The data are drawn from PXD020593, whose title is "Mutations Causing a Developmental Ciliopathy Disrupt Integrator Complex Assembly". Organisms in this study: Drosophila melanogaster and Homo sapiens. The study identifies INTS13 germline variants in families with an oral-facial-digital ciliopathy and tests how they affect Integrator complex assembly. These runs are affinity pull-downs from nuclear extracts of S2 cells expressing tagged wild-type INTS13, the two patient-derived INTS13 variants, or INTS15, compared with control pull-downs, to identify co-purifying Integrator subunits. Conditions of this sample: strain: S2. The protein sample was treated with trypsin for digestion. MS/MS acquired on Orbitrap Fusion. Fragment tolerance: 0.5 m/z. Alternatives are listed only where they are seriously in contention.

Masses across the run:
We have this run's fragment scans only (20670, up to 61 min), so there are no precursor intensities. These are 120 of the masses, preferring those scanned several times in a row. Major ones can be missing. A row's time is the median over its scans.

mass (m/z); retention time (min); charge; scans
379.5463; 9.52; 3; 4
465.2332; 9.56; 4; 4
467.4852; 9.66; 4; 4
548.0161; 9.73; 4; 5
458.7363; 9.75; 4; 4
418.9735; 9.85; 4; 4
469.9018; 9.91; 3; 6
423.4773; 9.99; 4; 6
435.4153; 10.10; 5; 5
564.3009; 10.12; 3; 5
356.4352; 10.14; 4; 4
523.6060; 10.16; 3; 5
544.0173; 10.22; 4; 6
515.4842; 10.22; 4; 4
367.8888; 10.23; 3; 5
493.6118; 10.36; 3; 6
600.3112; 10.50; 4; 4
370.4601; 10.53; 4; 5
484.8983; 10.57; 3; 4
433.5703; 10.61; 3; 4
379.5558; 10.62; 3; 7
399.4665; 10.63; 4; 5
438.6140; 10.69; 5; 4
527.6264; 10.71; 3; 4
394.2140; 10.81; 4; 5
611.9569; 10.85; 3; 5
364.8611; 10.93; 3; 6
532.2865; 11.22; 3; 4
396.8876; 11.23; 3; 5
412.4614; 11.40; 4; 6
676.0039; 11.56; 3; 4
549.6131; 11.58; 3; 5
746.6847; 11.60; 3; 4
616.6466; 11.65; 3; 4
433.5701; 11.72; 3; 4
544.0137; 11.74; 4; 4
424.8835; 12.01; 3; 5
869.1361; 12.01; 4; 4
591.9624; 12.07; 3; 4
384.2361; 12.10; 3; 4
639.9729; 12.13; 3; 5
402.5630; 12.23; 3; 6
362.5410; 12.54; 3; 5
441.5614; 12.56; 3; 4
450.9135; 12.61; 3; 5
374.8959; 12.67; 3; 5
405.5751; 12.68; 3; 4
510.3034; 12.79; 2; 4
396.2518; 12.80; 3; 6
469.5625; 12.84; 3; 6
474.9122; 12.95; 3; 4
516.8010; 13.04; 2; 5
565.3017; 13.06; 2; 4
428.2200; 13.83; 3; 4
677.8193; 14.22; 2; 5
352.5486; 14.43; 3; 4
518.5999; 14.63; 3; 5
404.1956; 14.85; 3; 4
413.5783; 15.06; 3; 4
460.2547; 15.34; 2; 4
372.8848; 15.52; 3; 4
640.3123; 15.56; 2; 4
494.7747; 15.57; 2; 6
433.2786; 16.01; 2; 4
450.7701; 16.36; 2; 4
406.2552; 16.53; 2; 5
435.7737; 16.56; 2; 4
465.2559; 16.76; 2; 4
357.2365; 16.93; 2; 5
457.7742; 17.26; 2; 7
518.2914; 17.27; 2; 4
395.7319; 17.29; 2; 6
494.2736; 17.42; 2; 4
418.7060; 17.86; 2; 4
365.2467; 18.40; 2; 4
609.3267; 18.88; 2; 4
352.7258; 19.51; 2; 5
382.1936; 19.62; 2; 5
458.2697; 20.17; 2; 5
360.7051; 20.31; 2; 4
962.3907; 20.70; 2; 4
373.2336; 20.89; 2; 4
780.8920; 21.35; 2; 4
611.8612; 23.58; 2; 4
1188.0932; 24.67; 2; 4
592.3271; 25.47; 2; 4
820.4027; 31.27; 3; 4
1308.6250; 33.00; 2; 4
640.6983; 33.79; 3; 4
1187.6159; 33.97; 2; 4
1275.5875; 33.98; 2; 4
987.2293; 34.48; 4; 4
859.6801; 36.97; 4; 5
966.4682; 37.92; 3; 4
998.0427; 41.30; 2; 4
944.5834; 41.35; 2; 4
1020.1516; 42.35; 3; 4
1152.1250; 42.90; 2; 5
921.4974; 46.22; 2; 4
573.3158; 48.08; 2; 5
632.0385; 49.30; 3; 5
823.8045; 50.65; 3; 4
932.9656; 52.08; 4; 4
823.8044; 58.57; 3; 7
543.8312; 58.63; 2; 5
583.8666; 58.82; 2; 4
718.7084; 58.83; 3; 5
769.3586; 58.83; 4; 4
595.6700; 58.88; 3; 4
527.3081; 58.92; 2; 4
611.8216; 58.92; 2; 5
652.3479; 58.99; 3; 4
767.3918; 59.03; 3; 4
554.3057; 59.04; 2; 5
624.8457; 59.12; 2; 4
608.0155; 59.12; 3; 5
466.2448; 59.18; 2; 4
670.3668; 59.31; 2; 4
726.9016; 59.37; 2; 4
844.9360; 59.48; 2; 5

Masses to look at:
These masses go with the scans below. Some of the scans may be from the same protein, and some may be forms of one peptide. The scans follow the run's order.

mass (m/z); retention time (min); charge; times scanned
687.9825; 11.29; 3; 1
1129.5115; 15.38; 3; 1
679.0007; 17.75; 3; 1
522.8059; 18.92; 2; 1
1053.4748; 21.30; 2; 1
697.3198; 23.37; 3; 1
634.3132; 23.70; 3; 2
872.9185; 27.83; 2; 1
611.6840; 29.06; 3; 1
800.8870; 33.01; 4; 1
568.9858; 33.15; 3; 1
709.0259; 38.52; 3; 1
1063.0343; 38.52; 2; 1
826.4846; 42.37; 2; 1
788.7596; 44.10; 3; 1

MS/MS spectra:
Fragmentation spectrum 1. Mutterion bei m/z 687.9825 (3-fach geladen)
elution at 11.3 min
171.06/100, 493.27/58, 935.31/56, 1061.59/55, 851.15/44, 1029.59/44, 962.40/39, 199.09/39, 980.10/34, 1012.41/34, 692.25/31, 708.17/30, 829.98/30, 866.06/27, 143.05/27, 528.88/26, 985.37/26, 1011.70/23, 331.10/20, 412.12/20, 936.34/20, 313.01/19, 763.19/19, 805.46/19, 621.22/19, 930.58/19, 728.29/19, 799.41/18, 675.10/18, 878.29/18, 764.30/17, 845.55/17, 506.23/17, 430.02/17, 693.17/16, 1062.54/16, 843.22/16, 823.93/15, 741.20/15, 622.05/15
Call: AAAEDKAAAADAAGDAADNGTSK
Probability: 0.99
Close rivals: nothing close
From: Bacchus (Bacc, Q9VQF7)
Peak labels: 143.05 = b2, 493.27 = b11^2, 506.23 = y5, 528.88 = b12^2, 621.22 = y6, 692.25 = y7, 693.17 = y7+i, 728.29 = b8, 763.19 = y8, 799.41 = b9, 878.29 = y9, 935.31 = y10, 936.34 = y10+i, 985.37 = b11

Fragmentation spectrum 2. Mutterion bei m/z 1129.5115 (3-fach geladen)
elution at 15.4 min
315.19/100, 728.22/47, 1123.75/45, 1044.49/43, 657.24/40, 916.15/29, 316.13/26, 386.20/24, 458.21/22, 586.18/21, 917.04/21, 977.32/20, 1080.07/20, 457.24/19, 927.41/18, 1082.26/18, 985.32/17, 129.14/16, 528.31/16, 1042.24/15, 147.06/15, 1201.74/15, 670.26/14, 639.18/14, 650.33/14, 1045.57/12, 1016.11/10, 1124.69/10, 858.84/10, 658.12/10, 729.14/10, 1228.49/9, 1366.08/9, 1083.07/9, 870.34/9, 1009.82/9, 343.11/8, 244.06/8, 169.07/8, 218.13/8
Call: AAAEDKAAAADAAGDAADNGTSKDGEDAADAAAAAPAK
Probability: 0.99
Close rivals: nothing close
From: Bacchus (Bacc, Q9VQF7)
Peak labels: 129.14 = y1-18, 147.06 = y1, 218.13 = y2, 315.19 = y3, 343.11 = b4, 386.20 = y4, 457.24 = y5, 458.21 = b5, 528.31 = y6, 586.18 = b6, 639.18 = b7-18, 650.33 = b15^2, 657.24 = b7, 658.12 = b7+i, 670.26 = y8, 728.22 = b8, 729.14 = b8+i, 858.84 = y19^2, 870.34 = b10, 916.15 = y20^2, 927.41 = y11, 977.32 = y33^3 or b33^3, 985.32 = b11, 1042.24 = y12, 1044.49 = y23^2, 1080.07 = b24^2, 1082.26 = y36^3, 1123.75 = parent-18^3, 1201.74 = y27^2, 1228.49 = y14, 1366.08 = y31^2

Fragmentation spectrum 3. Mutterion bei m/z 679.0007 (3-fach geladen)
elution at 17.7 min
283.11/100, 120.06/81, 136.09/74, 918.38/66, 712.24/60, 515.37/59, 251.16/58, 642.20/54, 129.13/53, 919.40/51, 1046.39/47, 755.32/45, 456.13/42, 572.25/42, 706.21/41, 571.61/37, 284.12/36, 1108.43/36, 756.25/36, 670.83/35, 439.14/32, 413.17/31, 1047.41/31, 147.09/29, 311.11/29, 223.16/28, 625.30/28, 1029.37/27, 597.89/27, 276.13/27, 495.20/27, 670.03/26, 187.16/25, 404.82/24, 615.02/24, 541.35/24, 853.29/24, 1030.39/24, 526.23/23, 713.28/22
Call: LHEDPNFEQNVSVLHEK
Probability: 0.99
Close rivals: nothing close
From: Nuclear pore complex protein Nup107 (Nup107, Q9V466)
Peak labels: 120.06 = immonium F, 129.13 = y1-18, 147.09 = y1, 223.16 = a2, 251.16 = b2, 276.13 = y2, 413.17 = y3, 495.20 = b4, 526.23 = y4, 625.30 = y5, 706.21 = b6 or b12^2, 712.24 = y6, 713.28 = y6+i, 755.32 = b13^2, 853.29 = b7

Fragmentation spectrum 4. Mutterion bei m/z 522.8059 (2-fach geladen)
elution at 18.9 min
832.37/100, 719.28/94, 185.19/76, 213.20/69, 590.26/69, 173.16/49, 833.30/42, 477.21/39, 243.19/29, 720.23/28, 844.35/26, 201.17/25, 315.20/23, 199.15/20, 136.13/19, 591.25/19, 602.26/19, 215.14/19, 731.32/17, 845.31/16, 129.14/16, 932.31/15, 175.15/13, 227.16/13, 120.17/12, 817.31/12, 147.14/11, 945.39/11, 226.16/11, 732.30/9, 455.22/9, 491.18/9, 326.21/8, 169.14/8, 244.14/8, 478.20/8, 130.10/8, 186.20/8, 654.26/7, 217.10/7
Call: VLIEISQSR
Probability: 0.99
Close rivals: nothing close
From: Golgi to ER traffic protein 4 homolog (CG9853, Q9VN19)
Peak labels: 175.15 = y1, 185.19 = a2, 213.20 = b2, 326.21 = b3, 455.22 = b4, 477.21 = y4, 478.20 = y4+i, 590.26 = y5, 591.25 = y5+i, 719.28 = y6, 720.23 = y6+i, 832.37 = y7, 833.30 = y7+i, 945.39 = y8

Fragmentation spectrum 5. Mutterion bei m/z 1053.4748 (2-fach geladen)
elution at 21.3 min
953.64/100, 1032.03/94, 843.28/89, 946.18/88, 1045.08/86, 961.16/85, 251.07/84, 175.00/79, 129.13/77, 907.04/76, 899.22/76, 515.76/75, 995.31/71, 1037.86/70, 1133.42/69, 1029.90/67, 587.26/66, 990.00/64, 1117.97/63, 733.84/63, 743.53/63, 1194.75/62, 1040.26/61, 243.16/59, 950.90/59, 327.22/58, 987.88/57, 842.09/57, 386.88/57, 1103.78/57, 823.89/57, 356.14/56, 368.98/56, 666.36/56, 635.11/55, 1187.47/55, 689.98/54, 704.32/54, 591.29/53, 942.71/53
Call: LSQSLAGGEFYEAHM[+15.9949]MYR
Probability: 0.60
Close rivals: LSQSLAGGEFYEAHMM[+15.9949]YR (0.30)
From: Golgi to ER traffic protein 4 homolog (CG9853, Q9VN19)
Peak labels for the first candidate: 175.00 = y1, 843.28 = b9, 953.64 = y16^2 or y7

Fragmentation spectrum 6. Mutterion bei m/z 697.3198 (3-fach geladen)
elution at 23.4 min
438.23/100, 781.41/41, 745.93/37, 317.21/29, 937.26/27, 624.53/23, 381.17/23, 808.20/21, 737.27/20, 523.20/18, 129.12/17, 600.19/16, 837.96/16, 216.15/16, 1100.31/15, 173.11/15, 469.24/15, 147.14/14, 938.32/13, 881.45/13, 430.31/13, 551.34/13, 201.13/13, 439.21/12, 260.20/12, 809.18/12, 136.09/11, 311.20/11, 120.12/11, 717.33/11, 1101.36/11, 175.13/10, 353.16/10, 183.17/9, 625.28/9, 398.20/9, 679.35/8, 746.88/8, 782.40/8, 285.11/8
Call: LSQSLAGGEFYEAHMMYR
Probability: 0.99
Close rivals: nothing close
From: Golgi to ER traffic protein 4 homolog (CG9853, Q9VN19)
Peak labels: 120.12 = immonium F, 136.09 = immonium Y, 173.11 = a2, 175.13 = y1, 201.13 = b2, 311.20 = b3-18, 398.20 = b4-18, 469.24 = y3 or y7^2, 600.19 = y4 or b6, 717.33 = y11^2, 737.27 = y5, 745.93 = y12^2 or b14^2, 781.41 = y13^2, 808.20 = y6, 809.18 = y6+i, 837.96 = y14^2, 881.45 = y15^2, 937.26 = y7, 938.32 = y7+i, 1100.31 = y8, 1101.36 = y8+i

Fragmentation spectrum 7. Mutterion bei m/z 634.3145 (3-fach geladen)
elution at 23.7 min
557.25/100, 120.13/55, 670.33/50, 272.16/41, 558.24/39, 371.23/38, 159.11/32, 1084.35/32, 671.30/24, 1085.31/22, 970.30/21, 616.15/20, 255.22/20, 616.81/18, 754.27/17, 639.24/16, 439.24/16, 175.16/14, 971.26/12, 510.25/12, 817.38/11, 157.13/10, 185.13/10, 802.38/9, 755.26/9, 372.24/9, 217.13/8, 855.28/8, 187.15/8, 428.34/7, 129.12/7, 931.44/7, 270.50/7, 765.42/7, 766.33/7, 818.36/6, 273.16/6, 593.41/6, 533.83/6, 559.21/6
Call: RGPQAEDTDNFLWVPR
Probability: 0.99
Close rivals: nothing close
From: Golgi to ER traffic protein 4 homolog (CG9853, Q9VN19)
Peak labels: 120.13 = immonium F, 129.12 = a1, 157.13 = y1-18, 159.11 = immonium W, 175.16 = y1, 272.16 = y2, 371.23 = y3, 372.24 = y3+i, 428.34 = b8^2, 439.24 = b4, 510.25 = b5, 533.83 = b10-18^2, 557.25 = y4, 558.24 = y4+i, 616.15 = b11^2, 639.24 = b6, 670.33 = y5, 671.30 = y5+i, 754.27 = b7, 755.26 = b7+i, 817.38 = y6, 818.36 = y6+i, 855.28 = b8, 931.44 = y7, 970.30 = b9, 971.26 = b9+i, 1084.35 = b10, 1085.31 = b10+i

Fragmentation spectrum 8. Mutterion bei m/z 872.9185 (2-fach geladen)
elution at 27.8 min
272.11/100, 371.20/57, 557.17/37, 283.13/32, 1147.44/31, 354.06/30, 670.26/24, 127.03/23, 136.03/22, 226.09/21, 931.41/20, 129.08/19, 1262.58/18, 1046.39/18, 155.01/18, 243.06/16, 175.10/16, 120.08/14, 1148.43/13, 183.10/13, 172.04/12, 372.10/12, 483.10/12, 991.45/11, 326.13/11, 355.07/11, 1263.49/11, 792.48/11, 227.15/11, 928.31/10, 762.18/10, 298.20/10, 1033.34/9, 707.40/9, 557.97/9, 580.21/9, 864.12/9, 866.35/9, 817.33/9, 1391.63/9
Against scan 7, the neutral mass is about 156.10 Da lighter. The peaks in common include scan 7's y1, y2, y3, y4, y5, y6 and y7. Moved by the same mass: that scan's b4 to 283.13 (b3 here), b5 to 354.06 (b4 here), b6 to 483.10 (b5 here), b10 to 928.31 (b9 here).
Call: GPQAEDTDNFLWVPR
Probability: 0.99
Close rivals: nothing close
From: Golgi to ER traffic protein 4 homolog (CG9853, Q9VN19)
Peak labels: 120.08 = immonium F, 127.03 = a2, 155.01 = b2, 175.10 = y1, 272.11 = y2, 283.13 = b3, 326.13 = a4, 354.06 = b4, 371.20 = y3, 372.10 = y3+i, 483.10 = b5, 557.17 = y4, 580.21 = b6-18, 670.26 = y5, 817.33 = y6, 864.12 = parent-18^2, 928.31 = b9, 931.41 = y7, 1046.39 = y8, 1147.44 = y9, 1148.43 = y9+i, 1262.58 = y10, 1263.49 = y10+i, 1391.63 = y11

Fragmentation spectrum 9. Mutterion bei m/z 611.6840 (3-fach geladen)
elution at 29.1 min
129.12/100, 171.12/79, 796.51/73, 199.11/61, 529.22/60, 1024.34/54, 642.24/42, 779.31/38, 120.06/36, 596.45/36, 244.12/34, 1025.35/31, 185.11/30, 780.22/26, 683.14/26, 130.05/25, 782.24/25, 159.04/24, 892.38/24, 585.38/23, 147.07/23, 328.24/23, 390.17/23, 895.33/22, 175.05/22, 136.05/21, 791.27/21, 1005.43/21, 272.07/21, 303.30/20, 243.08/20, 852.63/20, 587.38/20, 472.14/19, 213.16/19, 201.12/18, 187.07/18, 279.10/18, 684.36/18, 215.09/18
Call: KISALEWLIHLPEQR
Probability: 0.99
Close rivals: nothing close
From: Nuclear pore complex protein Nup107 (Nup107, Q9V466)
Peak labels: 159.04 = immonium W, 175.05 = y1, 390.17 = y6^2, 529.22 = y4, 587.38 = b10-18^2 or y9-18^2, 596.45 = b10^2 or y9^2, 642.24 = y5 or b6, 779.31 = y6, 796.51 = y13^2, 892.38 = y7, 1005.43 = y8

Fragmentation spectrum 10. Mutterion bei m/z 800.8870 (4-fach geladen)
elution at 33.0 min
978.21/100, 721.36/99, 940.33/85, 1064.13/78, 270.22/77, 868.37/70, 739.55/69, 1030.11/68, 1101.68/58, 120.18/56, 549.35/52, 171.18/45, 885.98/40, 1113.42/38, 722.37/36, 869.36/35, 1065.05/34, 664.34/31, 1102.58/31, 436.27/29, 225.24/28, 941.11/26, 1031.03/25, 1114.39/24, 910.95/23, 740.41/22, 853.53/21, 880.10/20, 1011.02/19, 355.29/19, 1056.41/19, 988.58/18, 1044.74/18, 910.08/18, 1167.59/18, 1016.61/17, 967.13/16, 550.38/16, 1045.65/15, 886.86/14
Call: IGVLYFDEHPEAAHSGPPGLGGMFGDIFNR
Probability: 0.99
Close rivals: nothing close
From: Golgi to ER traffic protein 4 homolog (CG9853, Q9VN19)
Peak labels: 120.18 = immonium F, 171.18 = b2, 270.22 = b3, 355.29 = a4, 436.27 = y3, 549.35 = y4, 550.38 = y4+i, 664.34 = y5, 721.36 = y6, 722.37 = y6+i, 739.55 = y14^2, 853.53 = b16-18^2, 868.37 = y7, 869.36 = y7+i, 880.10 = y17^2, 885.98 = y25^3, 910.95 = b17^2, 940.33 = y26^3, 1011.02 = y28^3, 1030.11 = y29^3, 1044.74 = b20^2, 1056.41 = y9, 1064.13 = y21^2, 1101.68 = b22^2, 1113.42 = y10, 1114.39 = y10+i

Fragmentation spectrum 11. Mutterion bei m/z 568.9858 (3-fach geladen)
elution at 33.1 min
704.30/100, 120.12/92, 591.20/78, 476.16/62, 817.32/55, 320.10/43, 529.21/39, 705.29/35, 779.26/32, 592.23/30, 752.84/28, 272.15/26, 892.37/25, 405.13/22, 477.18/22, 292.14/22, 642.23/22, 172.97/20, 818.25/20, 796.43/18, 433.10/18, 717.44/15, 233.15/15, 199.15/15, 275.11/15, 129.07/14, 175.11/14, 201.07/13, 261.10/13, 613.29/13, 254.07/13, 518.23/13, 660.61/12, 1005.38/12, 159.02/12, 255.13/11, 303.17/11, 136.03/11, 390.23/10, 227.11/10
Against scan 9, this peptide measures about 128.09 Da lighter. Shared peaks include scan 9's y1, y4, y6, y6^2, y7, y8 and y13^2.
Call: ISALEWLIHLPEQR
Probability: 0.99
Close rivals: nothing close
From: Nuclear pore complex protein Nup107 (Nup107, Q9V466)
Peak labels: 159.02 = immonium W, 172.97 = a2, 175.11 = y1, 201.07 = b2, 254.07 = b3-18, 272.15 = b3, 303.17 = y2, 390.23 = y6^2, 529.21 = y4, 642.23 = y5, 660.61 = y10^2, 717.44 = y11^2, 752.84 = y12^2, 779.26 = y6, 796.43 = y13^2, 892.37 = y7, 1005.38 = y8

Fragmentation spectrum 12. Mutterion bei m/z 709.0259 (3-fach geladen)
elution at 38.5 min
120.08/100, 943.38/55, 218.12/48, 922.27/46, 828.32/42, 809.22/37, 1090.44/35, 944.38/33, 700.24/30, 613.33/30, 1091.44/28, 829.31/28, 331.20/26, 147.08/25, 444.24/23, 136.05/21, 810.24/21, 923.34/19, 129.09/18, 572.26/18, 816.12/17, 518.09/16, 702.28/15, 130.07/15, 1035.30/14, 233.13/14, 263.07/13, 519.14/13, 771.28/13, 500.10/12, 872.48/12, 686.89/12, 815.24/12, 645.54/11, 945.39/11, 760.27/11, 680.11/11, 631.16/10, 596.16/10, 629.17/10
Call: YQDC[+57.0215]LELLFDGAQQLIAK
Probability: 0.99
Close rivals: nothing close
From: Golgi to ER traffic protein 4 homolog (CG9853, Q9VN19)
Peak labels: 120.08 = immonium F, 136.05 = immonium Y, 147.08 = y1, 218.12 = y2, 331.20 = y3, 444.24 = y4, 518.09 = b8^2, 572.26 = y5, 680.11 = b5, 700.24 = y6, 771.28 = y7, 809.22 = b6, 810.24 = b6+i, 828.32 = y8, 829.31 = y8+i, 922.27 = b7, 923.34 = b7+i, 943.38 = y9, 944.38 = y9+i, 1035.30 = b8, 1090.44 = y10, 1091.44 = y10+i

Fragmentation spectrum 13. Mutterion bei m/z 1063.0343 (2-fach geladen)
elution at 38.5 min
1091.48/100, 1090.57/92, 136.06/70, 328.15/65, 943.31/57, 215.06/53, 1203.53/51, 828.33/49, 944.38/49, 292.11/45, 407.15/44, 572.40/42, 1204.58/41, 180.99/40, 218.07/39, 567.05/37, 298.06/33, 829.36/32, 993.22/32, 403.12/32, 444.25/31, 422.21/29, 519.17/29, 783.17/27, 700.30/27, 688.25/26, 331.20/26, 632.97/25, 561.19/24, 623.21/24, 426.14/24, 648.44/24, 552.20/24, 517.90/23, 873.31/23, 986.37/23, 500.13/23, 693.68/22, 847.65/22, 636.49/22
The same neutral mass as scan 12, at another charge and at about the same time. Recurring here: that scan's y2, y3, y4, y5, y6, y8, y9 and y10.
Call: YQDC[+57.0215]LELLFDGAQQLIAK
Probability: 0.99
Close rivals: nothing close
From: Golgi to ER traffic protein 4 homolog (CG9853, Q9VN19)
Peak labels: 218.07 = y2, 292.11 = b2, 331.20 = y3, 407.15 = b3, 426.14 = y4-18, 444.25 = y4, 567.05 = b4, 572.40 = y5, 700.30 = y6, 828.33 = y8, 829.36 = y8+i, 943.31 = y9, 1090.57 = y10, 1203.53 = y11, 1204.58 = y11+i

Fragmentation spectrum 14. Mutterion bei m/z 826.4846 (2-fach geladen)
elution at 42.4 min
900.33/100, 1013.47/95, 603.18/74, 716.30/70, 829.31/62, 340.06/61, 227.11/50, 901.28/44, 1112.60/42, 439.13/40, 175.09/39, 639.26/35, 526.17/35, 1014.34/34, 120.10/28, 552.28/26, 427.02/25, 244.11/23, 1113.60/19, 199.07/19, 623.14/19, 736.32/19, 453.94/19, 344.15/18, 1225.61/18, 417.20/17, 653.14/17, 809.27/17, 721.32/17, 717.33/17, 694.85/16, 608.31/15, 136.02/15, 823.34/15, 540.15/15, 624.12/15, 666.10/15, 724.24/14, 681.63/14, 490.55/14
Call: LSPELVLAILGELER
Probability: 0.99
Close rivals: nothing close
From: Vacuolar protein-sorting-associated protein 25 (Vps25, Q7JXV9)
Peak labels: 175.09 = y1, 417.20 = y3, 427.02 = b4, 540.15 = b5, 603.18 = y5, 639.26 = b6, 716.30 = y6, 717.33 = y6+i, 823.34 = b8, 829.31 = y7, 900.33 = y8, 901.28 = y8+i, 1013.47 = y9, 1014.34 = y9+i, 1112.60 = y10, 1113.60 = y10+i, 1225.61 = y11

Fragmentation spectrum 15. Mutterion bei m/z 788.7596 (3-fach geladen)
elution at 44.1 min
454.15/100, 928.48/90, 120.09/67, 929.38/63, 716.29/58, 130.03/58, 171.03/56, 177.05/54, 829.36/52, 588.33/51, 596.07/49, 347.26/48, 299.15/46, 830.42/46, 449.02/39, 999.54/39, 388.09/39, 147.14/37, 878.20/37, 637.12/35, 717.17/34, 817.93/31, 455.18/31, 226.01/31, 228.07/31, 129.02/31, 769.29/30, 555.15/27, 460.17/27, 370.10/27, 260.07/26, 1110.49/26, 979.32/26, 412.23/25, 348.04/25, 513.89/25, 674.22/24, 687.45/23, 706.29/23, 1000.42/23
Call: GFQGEMDLFLVQAVLQQLSLK
Probability: 0.99
Close rivals: nothing close
From: Golgi to ER traffic protein 4 homolog (CG9853, Q9VN19)
Peak labels: 120.09 = immonium F, 129.02 = y1-18, 147.14 = y1, 177.05 = a2, 260.07 = y2, 347.26 = y3, 460.17 = y4, 588.33 = y5, 674.22 = b12-18^2, 716.29 = y6, 717.17 = y6+i, 829.36 = y7, 878.20 = b8, 928.48 = y8, 929.38 = y8+i, 979.32 = y17-18^2 or y17-17^2, 999.54 = y9, 1000.42 = y9+i, 1110.49 = y10-17 or a10

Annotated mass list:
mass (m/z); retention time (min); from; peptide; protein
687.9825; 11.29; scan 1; AAAEDKAAAADAAGDAADNGTSK; Bacc
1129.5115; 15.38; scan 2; AAAEDKAAAADAAGDAADNGTSKDGEDAADAAAAAPAK; Bacc
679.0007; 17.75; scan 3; LHEDPNFEQNVSVLHEK; Nup107
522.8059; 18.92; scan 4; VLIEISQSR; CG9853
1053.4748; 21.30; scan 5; LSQSLAGGEFYEAHM[+15.9949]MYR (site uncertain); CG9853
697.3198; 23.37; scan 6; LSQSLAGGEFYEAHMMYR; CG9853
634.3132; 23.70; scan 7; RGPQAEDTDNFLWVPR; CG9853
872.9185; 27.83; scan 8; GPQAEDTDNFLWVPR; CG9853
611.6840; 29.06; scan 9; KISALEWLIHLPEQR; Nup107
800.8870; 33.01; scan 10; IGVLYFDEHPEAAHSGPPGLGGMFGDIFNR; CG9853
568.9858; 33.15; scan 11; ISALEWLIHLPEQR; Nup107
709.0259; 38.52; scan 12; YQDC[+57.0215]LELLFDGAQQLIAK; CG9853
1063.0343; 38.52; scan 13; YQDC[+57.0215]LELLFDGAQQLIAK; CG9853
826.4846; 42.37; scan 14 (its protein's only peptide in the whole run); LSPELVLAILGELER; Vps25 (rests on one peptide)
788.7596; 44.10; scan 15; GFQGEMDLFLVQAVLQQLSLK; CG9853

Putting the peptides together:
- Scans 1 and 2: 2 peptides of Bacchus (Bacc, Q9VQF7). These scans cover residues 34-71 of its 152 residues.
- Scans 3, 9 and 11: 3 peptides of Nuclear pore complex protein Nup107 (Nup107, Q9V466). These scans cover residues 295-311 and 583-597 of its 845 residues.
- Scans 4, 5, 6, 7, 8, 10, 12, 13 and 15: 7 peptides of Golgi to ER traffic protein 4 homolog (CG9853, Q9VN19). These scans cover residues 29-46, 58-75, 95-110, 181-210 and 283-312 of its 339 residues.